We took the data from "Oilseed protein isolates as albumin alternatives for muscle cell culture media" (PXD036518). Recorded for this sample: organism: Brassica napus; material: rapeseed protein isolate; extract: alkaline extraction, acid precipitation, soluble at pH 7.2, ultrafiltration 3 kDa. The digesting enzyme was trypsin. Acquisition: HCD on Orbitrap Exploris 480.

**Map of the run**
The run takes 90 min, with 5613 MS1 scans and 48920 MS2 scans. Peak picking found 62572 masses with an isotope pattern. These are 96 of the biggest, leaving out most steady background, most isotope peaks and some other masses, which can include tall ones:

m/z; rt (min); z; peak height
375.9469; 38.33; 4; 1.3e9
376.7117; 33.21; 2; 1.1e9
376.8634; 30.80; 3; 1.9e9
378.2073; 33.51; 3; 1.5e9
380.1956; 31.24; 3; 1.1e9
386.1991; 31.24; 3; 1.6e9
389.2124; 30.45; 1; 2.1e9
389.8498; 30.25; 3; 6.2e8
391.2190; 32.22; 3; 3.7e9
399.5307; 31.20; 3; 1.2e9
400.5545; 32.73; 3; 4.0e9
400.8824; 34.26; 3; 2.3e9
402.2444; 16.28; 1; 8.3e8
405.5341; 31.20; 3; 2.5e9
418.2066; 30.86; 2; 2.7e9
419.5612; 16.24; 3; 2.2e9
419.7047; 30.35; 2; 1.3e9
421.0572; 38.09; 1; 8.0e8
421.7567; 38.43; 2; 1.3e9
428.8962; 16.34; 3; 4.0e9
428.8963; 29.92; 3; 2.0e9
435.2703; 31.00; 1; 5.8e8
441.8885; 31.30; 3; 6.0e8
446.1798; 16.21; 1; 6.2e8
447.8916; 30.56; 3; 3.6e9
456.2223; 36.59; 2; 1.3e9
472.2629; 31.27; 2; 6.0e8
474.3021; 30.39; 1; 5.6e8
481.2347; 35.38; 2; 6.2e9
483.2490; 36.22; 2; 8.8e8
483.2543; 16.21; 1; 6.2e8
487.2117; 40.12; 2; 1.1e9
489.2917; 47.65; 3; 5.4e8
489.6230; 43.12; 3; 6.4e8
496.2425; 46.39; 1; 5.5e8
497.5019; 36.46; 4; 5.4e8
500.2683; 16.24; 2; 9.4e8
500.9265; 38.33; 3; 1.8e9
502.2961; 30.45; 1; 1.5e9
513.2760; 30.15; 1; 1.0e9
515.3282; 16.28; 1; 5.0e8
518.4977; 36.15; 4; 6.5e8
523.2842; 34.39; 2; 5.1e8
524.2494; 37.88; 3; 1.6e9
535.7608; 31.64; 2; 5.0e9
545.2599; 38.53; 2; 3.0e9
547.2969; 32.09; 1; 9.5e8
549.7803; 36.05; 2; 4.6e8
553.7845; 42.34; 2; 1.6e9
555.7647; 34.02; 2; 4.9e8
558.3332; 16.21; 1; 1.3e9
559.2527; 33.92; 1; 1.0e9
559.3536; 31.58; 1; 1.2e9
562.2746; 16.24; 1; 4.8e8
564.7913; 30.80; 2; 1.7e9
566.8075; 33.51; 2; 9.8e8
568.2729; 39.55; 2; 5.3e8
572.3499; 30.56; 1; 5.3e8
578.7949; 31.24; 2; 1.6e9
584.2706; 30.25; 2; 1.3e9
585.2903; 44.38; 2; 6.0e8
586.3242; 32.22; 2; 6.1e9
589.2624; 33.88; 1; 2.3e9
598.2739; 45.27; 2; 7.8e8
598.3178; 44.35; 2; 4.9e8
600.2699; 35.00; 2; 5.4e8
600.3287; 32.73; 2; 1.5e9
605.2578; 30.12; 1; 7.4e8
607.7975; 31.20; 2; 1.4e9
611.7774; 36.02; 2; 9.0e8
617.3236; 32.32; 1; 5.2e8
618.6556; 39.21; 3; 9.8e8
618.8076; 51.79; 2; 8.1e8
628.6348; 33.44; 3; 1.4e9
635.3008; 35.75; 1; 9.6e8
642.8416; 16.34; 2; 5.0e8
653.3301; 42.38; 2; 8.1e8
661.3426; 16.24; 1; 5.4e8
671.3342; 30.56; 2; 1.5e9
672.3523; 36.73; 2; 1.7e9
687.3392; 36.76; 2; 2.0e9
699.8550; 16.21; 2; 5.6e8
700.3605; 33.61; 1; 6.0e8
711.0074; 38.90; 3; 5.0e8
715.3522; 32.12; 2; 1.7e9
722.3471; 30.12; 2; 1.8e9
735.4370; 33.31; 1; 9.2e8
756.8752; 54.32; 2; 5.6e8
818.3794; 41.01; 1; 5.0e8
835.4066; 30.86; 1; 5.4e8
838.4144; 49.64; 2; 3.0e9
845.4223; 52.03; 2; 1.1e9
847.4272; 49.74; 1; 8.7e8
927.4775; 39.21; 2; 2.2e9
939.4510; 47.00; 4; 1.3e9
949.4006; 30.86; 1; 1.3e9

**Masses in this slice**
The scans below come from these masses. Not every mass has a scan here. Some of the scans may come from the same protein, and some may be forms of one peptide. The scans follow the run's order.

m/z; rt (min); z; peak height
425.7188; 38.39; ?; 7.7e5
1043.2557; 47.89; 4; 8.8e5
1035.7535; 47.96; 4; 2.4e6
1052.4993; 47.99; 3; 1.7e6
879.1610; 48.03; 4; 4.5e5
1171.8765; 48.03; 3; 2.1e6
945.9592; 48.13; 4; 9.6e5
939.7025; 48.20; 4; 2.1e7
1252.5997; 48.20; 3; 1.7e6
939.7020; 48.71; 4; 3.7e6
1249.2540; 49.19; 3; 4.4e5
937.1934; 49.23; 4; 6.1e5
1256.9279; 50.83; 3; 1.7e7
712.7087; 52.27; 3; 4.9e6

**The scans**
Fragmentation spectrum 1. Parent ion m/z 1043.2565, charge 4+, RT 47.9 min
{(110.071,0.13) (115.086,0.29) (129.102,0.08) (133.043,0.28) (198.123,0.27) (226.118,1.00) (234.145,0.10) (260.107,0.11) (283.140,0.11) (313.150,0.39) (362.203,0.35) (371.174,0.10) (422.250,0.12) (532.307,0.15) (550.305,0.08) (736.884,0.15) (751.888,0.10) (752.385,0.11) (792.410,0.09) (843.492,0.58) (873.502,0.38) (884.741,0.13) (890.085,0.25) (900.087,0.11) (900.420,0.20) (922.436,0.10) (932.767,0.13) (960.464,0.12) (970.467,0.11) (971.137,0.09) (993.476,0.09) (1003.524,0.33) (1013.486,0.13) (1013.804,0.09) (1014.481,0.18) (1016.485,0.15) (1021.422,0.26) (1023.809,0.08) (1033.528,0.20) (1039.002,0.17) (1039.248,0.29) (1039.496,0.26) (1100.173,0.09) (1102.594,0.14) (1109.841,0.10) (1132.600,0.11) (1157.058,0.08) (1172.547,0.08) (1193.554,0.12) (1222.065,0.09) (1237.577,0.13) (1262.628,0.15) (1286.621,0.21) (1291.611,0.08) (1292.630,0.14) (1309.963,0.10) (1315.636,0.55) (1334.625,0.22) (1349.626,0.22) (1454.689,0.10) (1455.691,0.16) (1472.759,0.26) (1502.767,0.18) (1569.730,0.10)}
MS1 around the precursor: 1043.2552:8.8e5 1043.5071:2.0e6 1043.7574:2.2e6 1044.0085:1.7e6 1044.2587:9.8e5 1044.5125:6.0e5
Putative IDs:
1. PQGPQQRPPLLQQC(cam)C(cam)NELHQEEPLC(cam)VC(cam)PTLK(lac)GASK (confidence 0.35)
Labelled peaks: Imm-H 110.071, y1-H2O 129.102, Imm-C(cam) 133.043, a2 198.123, b2 226.118, y2 234.145, internal C(cam)V 260.107, b3 283.140, y4 362.203, internal PLC(cam) 371.174, b10++ 550.305, y13++ 751.888, y13++ 13C 752.385, b7 792.410, y8 873.502, b22+++ 890.085, b23+++ 922.436, y17++ 1013.486, b17++ 1016.485, y9 1033.528, p-NH3++++ 1039.002, p-NH3++++ 13C 1039.248, p-NH3++++ 13C2 1039.496, y10 1132.600, y11 1292.630, y33+++ 1315.636, b22++ 1334.625, y13 1502.767

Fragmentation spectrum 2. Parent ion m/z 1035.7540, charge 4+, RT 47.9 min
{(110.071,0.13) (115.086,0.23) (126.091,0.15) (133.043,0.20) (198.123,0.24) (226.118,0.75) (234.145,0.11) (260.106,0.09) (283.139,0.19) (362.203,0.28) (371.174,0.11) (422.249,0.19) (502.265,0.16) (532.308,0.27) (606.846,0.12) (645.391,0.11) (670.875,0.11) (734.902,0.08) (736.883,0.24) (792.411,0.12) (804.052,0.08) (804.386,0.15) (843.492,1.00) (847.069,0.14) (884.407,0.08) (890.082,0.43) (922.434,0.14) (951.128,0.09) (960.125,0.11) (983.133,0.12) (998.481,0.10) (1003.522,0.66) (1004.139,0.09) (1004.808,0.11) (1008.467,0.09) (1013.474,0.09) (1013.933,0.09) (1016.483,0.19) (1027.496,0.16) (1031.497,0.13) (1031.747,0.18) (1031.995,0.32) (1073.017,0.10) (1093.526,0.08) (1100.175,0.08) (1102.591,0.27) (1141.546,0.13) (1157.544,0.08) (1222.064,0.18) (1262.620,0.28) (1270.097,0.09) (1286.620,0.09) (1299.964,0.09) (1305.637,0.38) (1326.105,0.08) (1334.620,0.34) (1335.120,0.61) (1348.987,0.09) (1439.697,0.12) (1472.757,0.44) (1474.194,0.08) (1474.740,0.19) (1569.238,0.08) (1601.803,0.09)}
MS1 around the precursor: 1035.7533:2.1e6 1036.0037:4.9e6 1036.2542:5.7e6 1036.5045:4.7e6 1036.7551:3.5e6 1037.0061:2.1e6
Putative IDs:
1. PQGPQQRPPLLQQC(cam)C(cam)NELHQEEPLC(cam)VC(cam)PTLK(ac)GASK (confidence 0.90)
Labelled peaks: Imm-H 110.071, Imm-K(ac)-NH3 126.091, Imm-C(cam) 133.043, a2 198.123, b2 226.118, y2 234.145, internal C(cam)V 260.106, b3 283.139, y4 362.203, internal PLC(cam) 371.174, y8++ 422.249, y9++ 502.265, y5 532.308, b11++ 606.846, y6 645.391, b12++ 670.875, b13++ 734.902, y13++ 736.883, b7 792.411, b20+++ 804.052, b20+++ 13C 804.386, y8 843.492, b21+++ 847.069, b22+++ 890.082, b23+++ 922.434, b24+++ 960.125, y17++ 998.481, y9 1003.522, b25+++ 1013.474, b17++ 1016.483, p-NH3++++ 1031.497, p-NH3++++ 13C 1031.747, p-NH3++++ 13C2 1031.995, b18++ 1073.017, y10 1102.591, b19++ 1141.546, y11 1262.620, b21++ 1270.097, y32+++ 1286.620, y33+++ 1305.637, b22-NH3++ 1326.105, b22++ 1334.620, b22++ 13C 1335.120, b24++ 1439.697, y13 1472.757, b26++ 1569.238, y14 1601.803

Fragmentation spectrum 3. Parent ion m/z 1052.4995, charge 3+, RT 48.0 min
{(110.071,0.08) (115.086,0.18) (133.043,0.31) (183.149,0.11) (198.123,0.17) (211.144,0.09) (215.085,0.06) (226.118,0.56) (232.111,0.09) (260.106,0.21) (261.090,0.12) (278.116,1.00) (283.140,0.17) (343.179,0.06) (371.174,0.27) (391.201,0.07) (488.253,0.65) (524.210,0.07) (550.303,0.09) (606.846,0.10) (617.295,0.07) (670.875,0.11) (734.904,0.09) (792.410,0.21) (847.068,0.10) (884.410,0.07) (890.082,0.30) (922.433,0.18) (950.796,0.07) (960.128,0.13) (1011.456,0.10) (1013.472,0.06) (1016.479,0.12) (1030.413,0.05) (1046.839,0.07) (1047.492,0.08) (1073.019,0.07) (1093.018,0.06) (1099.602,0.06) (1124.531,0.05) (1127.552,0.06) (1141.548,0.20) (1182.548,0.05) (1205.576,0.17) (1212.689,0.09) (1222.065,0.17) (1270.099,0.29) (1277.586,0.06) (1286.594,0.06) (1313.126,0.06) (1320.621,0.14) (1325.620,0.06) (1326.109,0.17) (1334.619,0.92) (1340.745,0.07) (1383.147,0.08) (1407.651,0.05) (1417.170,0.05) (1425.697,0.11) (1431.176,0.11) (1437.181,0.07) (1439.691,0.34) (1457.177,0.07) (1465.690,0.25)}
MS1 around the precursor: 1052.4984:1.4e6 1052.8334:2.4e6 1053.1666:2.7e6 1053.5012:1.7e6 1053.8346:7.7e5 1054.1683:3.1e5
Against scan 2, this peptide measures about 984.51 Da lighter. Recurring here: that scan's b12++, b13++, b17++, b18++, b19++, b21++, b22++ and b24++. Moved by the same mass: scan 2's y11 to 278.116 (y2 here), y13 to 488.253 (y4 here), y14 to 617.295 (y5 here).
Putative IDs:
1. PQGPQQRPPLLQQC(cam)C(cam)NELHQEEPLC(cam)V (confidence 0.99)
Labelled peaks: Imm-H 110.071, Imm-C(cam) 133.043, internal PL-CO 183.149, a2 198.123, internal PL 211.144, b2 226.118, y2-H2O 260.106, y2 278.116, b3 283.140, internal PLC(cam) 371.174, y3 391.201, y4 488.253, internal HQEE 524.210, b10++ 550.303, b11++ 606.846, y5 617.295, b12++ 670.875, b13++ 734.904, b7 792.410, y8 1011.456, b17++ 1016.479, b18++ 1073.019, b10 1099.602, y9 1124.531, b19++ 1141.548, y19++ 1182.548, b20++ 1205.576, b11 1212.689, b21++ 1270.099, b22-H2O++ 1325.620, b22-NH3++ 1326.109, b22++ 1334.619, b12 1340.745, b23++ 1383.147, b24-NH3++ 1431.176, y23++ 1437.181, b24++ 1439.691, y24-NH3++ 1457.177, y24++ 1465.690

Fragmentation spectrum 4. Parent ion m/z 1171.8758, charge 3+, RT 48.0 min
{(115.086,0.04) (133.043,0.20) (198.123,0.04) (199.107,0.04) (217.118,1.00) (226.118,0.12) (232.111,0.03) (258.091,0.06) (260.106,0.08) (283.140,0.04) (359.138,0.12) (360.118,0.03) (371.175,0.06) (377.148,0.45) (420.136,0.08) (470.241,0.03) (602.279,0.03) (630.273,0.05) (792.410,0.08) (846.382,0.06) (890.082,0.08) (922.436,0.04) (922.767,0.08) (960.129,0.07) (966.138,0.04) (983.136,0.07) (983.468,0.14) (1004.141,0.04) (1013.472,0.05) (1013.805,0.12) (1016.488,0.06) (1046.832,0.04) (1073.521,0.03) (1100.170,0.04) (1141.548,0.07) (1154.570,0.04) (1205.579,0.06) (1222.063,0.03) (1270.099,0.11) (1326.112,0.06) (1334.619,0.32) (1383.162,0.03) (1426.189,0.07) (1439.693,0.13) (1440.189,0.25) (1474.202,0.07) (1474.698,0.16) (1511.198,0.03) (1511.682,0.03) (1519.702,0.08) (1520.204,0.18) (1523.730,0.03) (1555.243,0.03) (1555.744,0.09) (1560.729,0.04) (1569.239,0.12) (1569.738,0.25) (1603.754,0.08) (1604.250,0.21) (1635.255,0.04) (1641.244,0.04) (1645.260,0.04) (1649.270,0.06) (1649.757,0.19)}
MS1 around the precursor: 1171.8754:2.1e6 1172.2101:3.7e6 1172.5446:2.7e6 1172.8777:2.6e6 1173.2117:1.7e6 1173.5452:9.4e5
Against scan 3, the neutral mass is about 358.13 Da heavier. Shared peaks include scan 3's b2, b3, b7, b19++, b20++, b21++, b22++ and b24++. Moved by the same mass: that scan's y4 to 846.382 (y7 here).
Putative IDs:
1. PQGPQQRPPLLQQC(cam)C(cam)NELHQEEPLC(cam)VC(cam)PT (confidence 0.90)
Labelled peaks: Imm-C(cam) 133.043, a2 198.123, y2-H2O 199.107, y2 217.118, b2 226.118, internal C(cam)V-CO 232.111, internal C(cam)P 258.091, internal C(cam)V 260.106, b3 283.140, y3-H2O 359.138, internal PLC(cam) 371.175, y3 377.148, internal C(cam)VC(cam) 420.136, internal PLC(cam)V 470.241, internal PLC(cam)VC(cam) 630.273, b7 792.410, y7 846.382, b19++ 1141.548, b20++ 1205.579, b21++ 1270.099, b22-NH3++ 1326.112, b22++ 1334.619, b24++ 1439.693, b24++ 13C 1440.189, b25-NH3++ 1511.198, b25++ 1519.702, b25++ 13C 1520.204, b26-NH3++ 1560.729, b26++ 1569.239, b26++ 13C 1569.738

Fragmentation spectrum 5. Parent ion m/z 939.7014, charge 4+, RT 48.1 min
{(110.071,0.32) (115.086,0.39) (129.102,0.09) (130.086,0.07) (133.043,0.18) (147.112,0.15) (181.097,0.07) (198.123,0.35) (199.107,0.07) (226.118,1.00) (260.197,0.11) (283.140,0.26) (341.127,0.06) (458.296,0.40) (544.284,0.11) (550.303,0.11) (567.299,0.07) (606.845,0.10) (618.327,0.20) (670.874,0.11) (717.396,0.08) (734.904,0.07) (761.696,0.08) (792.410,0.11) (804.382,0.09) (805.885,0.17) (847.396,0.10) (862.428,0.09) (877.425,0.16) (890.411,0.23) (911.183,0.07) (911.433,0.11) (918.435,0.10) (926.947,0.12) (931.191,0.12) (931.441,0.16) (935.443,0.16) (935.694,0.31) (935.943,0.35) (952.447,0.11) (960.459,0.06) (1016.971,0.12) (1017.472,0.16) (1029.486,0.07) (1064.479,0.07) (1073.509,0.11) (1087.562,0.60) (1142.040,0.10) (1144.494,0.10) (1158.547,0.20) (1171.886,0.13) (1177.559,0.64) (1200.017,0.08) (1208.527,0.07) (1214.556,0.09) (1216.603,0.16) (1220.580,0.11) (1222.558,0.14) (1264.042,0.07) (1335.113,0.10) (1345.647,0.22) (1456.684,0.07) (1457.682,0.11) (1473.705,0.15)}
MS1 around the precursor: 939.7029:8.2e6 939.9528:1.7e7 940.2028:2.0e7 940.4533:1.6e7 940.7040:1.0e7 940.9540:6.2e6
Against scan 4, this peptide measures about 242.17 Da heavier. Shared peaks include scan 4's b2, b3 and b7.
Putative IDs:
1. PQGPQQRPPLLQQC(cam)C(cam)N(deam)ELHQEEPLC(cam)VC(cam)PTLK (confidence 0.99)
Labelled peaks: Imm-H 110.071, y1-H2O 129.102, y1-NH3 130.086, Imm-C(cam) 133.043, y1 147.112, internal PT-H2O 181.097, a2 198.123, internal PT 199.107, b2 226.118, y2 260.197, b3 283.140, y4 458.296, y9++ 544.284, b10++ 550.303, b11++ 606.845, y5 618.327, b12++ 670.874, y6 717.396, b13++ 734.904, b19+++ 761.696, b7 792.410, b20+++ 804.382, y13++ 805.885, b21+++ 847.396, y14++ 862.428, y7 877.425, b22+++ 890.411, y15-NH3++ 918.435, y15++ 926.947, p-NH3++++ 935.443, p-NH3++++ 13C 935.694, p-NH3++++ 13C2 935.943, b16++ 952.447, b24+++ 960.459, b17++ 1016.971, b17++ 13C 1017.472, y17++ 1064.479, b18++ 1073.509, y9 1087.562, b19++ 1142.040, y18++ 1144.494, y28+++ 1158.547, y29+++ 1177.559, y19-NH3++ 1200.017, y19++ 1208.527, y10 1216.603, y20-NH3++ 1264.042, b22++ 1335.113, y11 1345.647, y12-NH3 1456.684, y12-NH3 13C 1457.682, y12 1473.705

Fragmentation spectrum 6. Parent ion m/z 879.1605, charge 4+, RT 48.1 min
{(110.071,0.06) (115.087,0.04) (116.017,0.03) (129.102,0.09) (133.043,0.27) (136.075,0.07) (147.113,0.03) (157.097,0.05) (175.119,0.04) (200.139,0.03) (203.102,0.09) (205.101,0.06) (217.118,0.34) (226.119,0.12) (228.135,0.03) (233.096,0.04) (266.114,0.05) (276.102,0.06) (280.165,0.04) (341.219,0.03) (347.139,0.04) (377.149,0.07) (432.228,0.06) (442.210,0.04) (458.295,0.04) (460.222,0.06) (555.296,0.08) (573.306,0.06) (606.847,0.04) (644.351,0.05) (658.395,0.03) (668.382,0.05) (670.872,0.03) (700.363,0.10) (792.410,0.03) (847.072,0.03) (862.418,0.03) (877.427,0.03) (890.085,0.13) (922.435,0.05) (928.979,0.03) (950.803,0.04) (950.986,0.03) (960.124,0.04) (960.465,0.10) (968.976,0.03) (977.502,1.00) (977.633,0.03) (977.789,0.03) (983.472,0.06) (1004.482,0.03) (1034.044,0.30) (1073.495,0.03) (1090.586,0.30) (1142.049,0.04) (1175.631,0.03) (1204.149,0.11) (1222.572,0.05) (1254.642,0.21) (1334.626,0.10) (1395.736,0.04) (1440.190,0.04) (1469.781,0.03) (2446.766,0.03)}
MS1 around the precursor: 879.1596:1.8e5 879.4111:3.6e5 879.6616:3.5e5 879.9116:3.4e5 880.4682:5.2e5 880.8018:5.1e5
The same neutral mass as scan 4, in a different charge state and at about the same time. Recurring here: that scan's b2, b7, b22++, y2 and y3.
Putative IDs:
1. PQGPQQRPPLLQQC(cam)C(cam)NELHQEEPLC(cam)VC(cam)PT (confidence 0.90)
Labelled peaks: Imm-H 110.071, Imm-C(cam) 133.043, y2 217.118, b2 226.119, b3-NH3 266.114, y3 377.149, b11++ 606.847, b12++ 670.872, b7 792.410, b21+++ 847.072, b22+++ 890.085, b23+++ 922.435, b24+++ 960.124, b24+++ 13C 960.465, b22++ 1334.626

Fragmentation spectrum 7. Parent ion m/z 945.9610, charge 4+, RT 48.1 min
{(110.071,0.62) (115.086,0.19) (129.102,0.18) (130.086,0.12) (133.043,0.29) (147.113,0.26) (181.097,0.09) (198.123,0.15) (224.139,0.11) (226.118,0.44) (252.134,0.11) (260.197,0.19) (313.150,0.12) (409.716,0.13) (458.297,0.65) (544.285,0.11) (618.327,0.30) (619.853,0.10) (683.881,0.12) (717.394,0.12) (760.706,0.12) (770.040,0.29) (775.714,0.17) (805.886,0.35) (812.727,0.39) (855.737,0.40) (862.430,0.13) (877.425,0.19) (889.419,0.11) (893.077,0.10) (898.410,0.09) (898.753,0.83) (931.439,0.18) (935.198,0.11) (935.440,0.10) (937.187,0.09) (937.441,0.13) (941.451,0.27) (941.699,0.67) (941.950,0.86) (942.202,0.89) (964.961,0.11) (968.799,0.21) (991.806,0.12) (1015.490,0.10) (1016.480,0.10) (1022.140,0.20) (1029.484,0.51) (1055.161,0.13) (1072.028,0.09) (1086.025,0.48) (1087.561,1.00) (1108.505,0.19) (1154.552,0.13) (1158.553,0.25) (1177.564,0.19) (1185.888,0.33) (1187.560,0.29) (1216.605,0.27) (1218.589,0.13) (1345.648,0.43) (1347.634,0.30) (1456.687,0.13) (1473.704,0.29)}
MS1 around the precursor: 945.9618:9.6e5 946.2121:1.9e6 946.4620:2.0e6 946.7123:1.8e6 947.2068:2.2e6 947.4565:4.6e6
Putative IDs: unidentified

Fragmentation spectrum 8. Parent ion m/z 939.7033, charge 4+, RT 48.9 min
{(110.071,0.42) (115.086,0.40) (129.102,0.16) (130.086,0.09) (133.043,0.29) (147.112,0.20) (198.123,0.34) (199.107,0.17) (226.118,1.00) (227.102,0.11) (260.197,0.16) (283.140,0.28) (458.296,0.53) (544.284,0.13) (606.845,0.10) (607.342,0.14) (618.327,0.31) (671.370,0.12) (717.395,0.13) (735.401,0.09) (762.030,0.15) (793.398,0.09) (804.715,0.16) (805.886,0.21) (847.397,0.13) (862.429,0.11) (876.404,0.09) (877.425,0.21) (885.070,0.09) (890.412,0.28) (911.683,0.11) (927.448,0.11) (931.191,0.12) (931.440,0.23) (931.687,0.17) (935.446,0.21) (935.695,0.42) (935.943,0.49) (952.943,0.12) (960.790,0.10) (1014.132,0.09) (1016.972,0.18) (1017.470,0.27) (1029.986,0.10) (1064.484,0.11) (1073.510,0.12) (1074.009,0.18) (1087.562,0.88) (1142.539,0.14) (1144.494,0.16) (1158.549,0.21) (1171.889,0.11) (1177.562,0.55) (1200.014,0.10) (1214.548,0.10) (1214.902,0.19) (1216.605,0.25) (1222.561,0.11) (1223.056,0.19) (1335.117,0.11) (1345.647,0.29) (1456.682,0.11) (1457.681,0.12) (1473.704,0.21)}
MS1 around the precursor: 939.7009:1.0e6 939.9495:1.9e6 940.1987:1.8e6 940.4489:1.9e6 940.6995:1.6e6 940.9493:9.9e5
Putative IDs:
1. PQGPQQ(deam)RPPLLQQC(cam)C(cam)NELHQEEPLC(cam)VC(cam)PTLK (confidence 0.40)
2. PQGPQ(deam)QRPPLLQQC(cam)C(cam)NELHQEEPLC(cam)VC(cam)PTLK (confidence 0.40)
3. PQGPQQRPPLLQQC(cam)C(cam)N(deam)ELHQEEPLC(cam)VC(cam)PTLK (confidence 0.10)
4. PQGPQQRPPLLQ(deam)QC(cam)C(cam)NELHQEEPLC(cam)VC(cam)PTLK (confidence 0.05)
The peaks do not settle the modification site.
Labelled peaks under the best match: Imm-H 110.071, y1-H2O 129.102, y1-NH3 130.086, Imm-C(cam) 133.043, y1 147.112, a2 198.123, internal PT 199.107, b2 226.118, internal EP 227.102, y2 260.197, b3 283.140, y4 458.296, y9++ 544.284, b11++ 607.342, y5 618.327, b12++ 671.370, y6 717.395, b13++ 735.401, b7 793.398, y13++ 805.886, b21+++ 847.397, y14++ 862.429, y7 877.425, b22+++ 890.412, p-NH3++++ 935.446, p-NH3++++ 13C 935.695, p-NH3++++ 13C2 935.943, b17++ 1016.972, b17++ 13C 1017.470, b18++ 1073.510, b18++ 13C 1074.009, y9 1087.562, y28+++ 1158.549, y29+++ 1177.562, y10 1216.605, b22++ 1335.117, y11 1345.647, y12-NH3 1456.682, y12-NH3 13C 1457.681, y12 1473.704

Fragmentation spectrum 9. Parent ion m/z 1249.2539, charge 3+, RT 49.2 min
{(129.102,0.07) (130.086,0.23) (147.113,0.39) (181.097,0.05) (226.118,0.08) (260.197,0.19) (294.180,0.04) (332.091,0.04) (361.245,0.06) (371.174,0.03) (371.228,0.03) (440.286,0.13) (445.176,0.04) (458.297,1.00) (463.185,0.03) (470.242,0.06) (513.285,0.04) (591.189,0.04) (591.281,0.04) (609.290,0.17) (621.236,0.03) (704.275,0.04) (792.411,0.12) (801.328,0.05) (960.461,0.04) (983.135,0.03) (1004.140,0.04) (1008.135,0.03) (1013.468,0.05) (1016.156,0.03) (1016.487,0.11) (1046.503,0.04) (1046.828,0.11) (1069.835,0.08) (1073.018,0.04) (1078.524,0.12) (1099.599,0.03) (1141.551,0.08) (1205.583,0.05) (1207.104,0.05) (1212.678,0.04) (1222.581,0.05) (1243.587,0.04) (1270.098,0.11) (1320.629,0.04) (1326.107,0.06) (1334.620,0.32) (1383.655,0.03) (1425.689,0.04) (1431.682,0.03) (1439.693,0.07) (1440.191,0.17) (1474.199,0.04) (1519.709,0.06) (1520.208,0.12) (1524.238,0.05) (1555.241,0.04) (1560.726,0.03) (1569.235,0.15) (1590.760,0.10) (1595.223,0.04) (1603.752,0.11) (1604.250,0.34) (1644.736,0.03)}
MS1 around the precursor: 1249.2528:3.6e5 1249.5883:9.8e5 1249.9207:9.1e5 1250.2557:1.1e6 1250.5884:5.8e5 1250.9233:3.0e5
Against scan 5, this peptide measures about 10.04 Da lighter. Shared peaks include scan 5's b2, b7, y1, y2 and y4.
Putative IDs:
1. PQGPQQRPPLLQQC(cam)C(cam)NELHQEEPLC(cam)VC(triox)PTLK (confidence 0.90)
Labelled peaks: y1-H2O 129.102, y1-NH3 130.086, y1 147.113, b2 226.118, y2 260.197, y3 361.245, internal PLC(cam) 371.174, y4-H2O 440.286, y4 458.297, internal C(triox)PTL 463.185, internal PLC(cam)V 470.242, y5-H2O 591.281, y5 609.290, internal PLC(cam)VC(triox) 621.236, b7 792.411, b18++ 1073.018, y9 1078.524, b10 1099.599, b19++ 1141.551, b20++ 1205.583, b11 1212.678, p-NH3+++ 1243.587, b21++ 1270.098, b22-NH3++ 1326.107, b22++ 1334.620, b24++ 1439.693, b24++ 13C 1440.191, b25++ 1519.709, b25++ 13C 1520.208, b26-NH3++ 1560.726, b26++ 1569.235, b27++ 1644.736

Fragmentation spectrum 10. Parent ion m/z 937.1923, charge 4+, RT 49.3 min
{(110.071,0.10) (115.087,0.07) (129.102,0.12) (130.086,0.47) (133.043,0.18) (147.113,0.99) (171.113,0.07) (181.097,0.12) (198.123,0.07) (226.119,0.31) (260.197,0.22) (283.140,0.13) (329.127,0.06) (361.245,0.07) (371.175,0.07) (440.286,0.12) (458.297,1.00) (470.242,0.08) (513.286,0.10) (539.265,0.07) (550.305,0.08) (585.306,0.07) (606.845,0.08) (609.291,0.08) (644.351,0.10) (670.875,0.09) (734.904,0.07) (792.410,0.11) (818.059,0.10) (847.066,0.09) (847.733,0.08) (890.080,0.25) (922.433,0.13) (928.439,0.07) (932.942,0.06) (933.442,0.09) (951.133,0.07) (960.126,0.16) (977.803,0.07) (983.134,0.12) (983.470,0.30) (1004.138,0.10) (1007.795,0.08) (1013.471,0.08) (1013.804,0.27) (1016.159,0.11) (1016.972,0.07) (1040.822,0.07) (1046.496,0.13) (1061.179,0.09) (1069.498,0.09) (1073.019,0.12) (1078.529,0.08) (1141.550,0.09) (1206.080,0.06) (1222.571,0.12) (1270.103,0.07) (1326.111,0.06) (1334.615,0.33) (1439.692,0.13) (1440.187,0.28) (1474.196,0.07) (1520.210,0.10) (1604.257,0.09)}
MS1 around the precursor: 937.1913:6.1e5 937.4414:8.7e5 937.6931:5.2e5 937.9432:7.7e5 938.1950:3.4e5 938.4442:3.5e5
Same neutral mass as scan 9, in a different charge state and at about the same time. Recurring here: that scan's b22++, b24++, y1, y2, y3, y4, y5 and y9.
Putative IDs:
1. PQGPQQRPPLLQQC(cam)C(cam)NELHQEEPLC(cam)VC(triox)PTLK (confidence 0.90)
Labelled peaks: Imm-H 110.071, y1-H2O 129.102, y1-NH3 130.086, Imm-C(cam) 133.043, y1 147.113, a2 198.123, b2 226.119, y2 260.197, b3 283.140, y3 361.245, internal PLC(cam) 371.175, y4-H2O 440.286, y4 458.297, internal PLC(cam)V 470.242, b10++ 550.305, b11++ 606.845, y5 609.291, b12++ 670.875, b13++ 734.904, b7 792.410, b21+++ 847.066, b22+++ 890.080, y15++ 922.433, p-NH3++++ 932.942, b24+++ 960.126, b25+++ 1013.471, b25+++ 13C 1013.804, b26+++ 1046.496, b18++ 1073.019, y9 1078.529, b19++ 1141.550, b21++ 1270.103, b22-NH3++ 1326.111, b22++ 1334.615, b24++ 1439.692, b24++ 13C 1440.187

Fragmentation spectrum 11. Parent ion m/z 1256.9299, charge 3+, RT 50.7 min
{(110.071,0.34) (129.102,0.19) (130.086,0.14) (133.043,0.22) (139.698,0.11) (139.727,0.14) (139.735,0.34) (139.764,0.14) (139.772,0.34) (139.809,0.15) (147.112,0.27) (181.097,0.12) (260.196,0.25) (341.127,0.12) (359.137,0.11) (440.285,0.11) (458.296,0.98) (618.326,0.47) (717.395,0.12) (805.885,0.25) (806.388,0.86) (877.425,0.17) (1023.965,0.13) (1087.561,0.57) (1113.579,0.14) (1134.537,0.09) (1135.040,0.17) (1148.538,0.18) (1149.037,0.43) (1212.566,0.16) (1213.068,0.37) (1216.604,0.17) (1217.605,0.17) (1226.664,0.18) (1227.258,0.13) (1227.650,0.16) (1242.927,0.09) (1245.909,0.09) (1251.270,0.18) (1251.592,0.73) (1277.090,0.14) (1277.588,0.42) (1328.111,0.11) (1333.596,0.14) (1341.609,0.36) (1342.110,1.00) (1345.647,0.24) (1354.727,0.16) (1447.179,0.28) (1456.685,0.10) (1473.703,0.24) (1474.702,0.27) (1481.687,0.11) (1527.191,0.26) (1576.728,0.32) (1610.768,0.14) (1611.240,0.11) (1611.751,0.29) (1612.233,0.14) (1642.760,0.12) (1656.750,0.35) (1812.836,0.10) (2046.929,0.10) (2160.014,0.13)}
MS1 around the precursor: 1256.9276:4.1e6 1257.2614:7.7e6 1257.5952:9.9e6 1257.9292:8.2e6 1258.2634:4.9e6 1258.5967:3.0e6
Putative IDs:
1. PQGPQQR(me)PPLLQQC(cam)C(cam)NELHQEEPLC(cam)VC(cam)PTLK (confidence 0.20)
2. PQGPQQRPPLLQQC(cam)C(cam)NE(me)LHQEEPLC(cam)VC(cam)PTLK (confidence 0.15)
The peaks do not settle the modification site.
Labelled peaks under the best match: Imm-H 110.071, y1-H2O 129.102, y1-NH3 130.086, Imm-C(cam) 133.043, y1 147.112, y2 260.196, internal C(cam)PT-H2O 341.127, internal C(cam)PT 359.137, y4-H2O 440.285, y4 458.296, y5 618.326, y6 717.395, y13++ 805.885, y7 877.425, y9 1087.561, y10 1216.604, y10 13C 1217.605, p-NH3+++ 1251.270, y11 1345.647, y12-NH3 1456.685, y12 1473.703, y12 13C 1474.702, y13 1610.768

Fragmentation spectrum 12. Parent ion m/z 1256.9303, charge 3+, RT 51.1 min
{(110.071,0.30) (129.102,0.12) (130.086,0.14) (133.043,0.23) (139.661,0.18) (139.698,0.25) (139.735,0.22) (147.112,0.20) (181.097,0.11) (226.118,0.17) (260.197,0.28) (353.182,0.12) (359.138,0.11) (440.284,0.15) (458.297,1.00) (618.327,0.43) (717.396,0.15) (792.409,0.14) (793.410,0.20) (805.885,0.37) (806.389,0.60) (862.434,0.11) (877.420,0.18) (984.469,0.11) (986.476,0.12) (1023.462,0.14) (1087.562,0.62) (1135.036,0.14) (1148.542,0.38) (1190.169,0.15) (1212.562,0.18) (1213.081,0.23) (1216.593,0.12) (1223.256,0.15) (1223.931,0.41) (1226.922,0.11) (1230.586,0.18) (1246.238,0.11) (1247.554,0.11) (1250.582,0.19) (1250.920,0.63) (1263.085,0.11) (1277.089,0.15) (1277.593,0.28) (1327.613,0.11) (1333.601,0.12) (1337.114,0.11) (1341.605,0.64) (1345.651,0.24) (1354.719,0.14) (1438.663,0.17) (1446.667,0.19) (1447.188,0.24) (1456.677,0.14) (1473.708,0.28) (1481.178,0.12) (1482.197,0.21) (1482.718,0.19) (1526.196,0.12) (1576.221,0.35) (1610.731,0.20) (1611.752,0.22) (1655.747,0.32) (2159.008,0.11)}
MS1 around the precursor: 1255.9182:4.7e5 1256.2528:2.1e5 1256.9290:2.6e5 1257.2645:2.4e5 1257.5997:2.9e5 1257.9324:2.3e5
Putative IDs:
1. PQGPQQRPPLLQQC(cam)C(cam)NE(me)LHQEEPLC(cam)VC(cam)PTLK (confidence 0.25)
2. PQGPQQR(me)PPLLQQC(cam)C(cam)NELHQEEPLC(cam)VC(cam)PTLK (confidence 0.10)
The peaks do not settle the modification site.
Labelled peaks under the best match: Imm-H 110.071, y1-H2O 129.102, y1-NH3 130.086, Imm-C(cam) 133.043, y1 147.112, b2 226.118, y2 260.197, internal C(cam)PT 359.138, y4-H2O 440.284, y4 458.297, y5 618.327, y6 717.396, b7 792.409, y13++ 805.885, y13++ 13C 806.389, y14++ 862.434, y7 877.420, y9 1087.562, b19++ 1148.542, y10 1216.593, p-H2O+++ 1250.920, b21++ 1277.089, b21++ 13C 1277.593, y11-H2O 1327.613, b22++ 1341.605, y11 1345.651, y12-NH3 1456.677, y12 1473.708, b26++ 1576.221, b18 2159.008

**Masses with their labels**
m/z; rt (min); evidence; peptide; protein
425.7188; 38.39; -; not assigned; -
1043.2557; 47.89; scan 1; PQGPQQRPPLLQQC(cam)C(cam)NELHQEEPLC(cam)VC(cam)PTLK(lac)GASK (only a guess); NAP1 (or a close relative), if the peptide is right
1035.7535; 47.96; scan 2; PQGPQQRPPLLQQC(cam)C(cam)NELHQEEPLC(cam)VC(cam)PTLK(ac)GASK; NAP1 (or a close relative)
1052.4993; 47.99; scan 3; PQGPQQRPPLLQQC(cam)C(cam)NELHQEEPLC(cam)V; NAP1 (or a close relative)
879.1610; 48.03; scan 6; PQGPQQRPPLLQQC(cam)C(cam)NELHQEEPLC(cam)VC(cam)PT; NAP1 (or a close relative)
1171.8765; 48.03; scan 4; PQGPQQRPPLLQQC(cam)C(cam)NELHQEEPLC(cam)VC(cam)PT; NAP1 (or a close relative)
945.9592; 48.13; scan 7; not assigned; -
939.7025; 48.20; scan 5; PQGPQQRPPLLQQC(cam)C(cam)N(deam)ELHQEEPLC(cam)VC(cam)PTLK; NAP1 (or a close relative)
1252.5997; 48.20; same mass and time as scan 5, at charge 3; PQGPQQRPPLLQQC(cam)C(cam)N(deam)ELHQEEPLC(cam)VC(cam)PTLK; NAP1 (or a close relative)
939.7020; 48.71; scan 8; PQGPQQ(deam)RPPLLQQC(cam)C(cam)NELHQEEPLC(cam)VC(cam)PTLK (site uncertain); NAP1 (or a close relative)
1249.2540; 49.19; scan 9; PQGPQQRPPLLQQC(cam)C(cam)NELHQEEPLC(cam)VC(triox)PTLK; NAP1 (or a close relative)
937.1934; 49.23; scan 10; PQGPQQRPPLLQQC(cam)C(cam)NELHQEEPLC(cam)VC(triox)PTLK; NAP1 (or a close relative)
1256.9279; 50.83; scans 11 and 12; PQGPQQRPPLLQQC(cam)C(cam)NE(me)LHQEEPLC(cam)VC(cam)PTLK (only a guess); NAP1 (or a close relative), if the peptide is right
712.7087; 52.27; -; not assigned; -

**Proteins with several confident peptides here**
- Scans 2, 3, 4, 5, 6, 8, 9 and 10: 4 peptides of Napin (NAP1, P17333). These scans cover residues 92-126 of its 180 residues. Each could also come from a close relative. Scans 1, 11 and 12 may belong here too.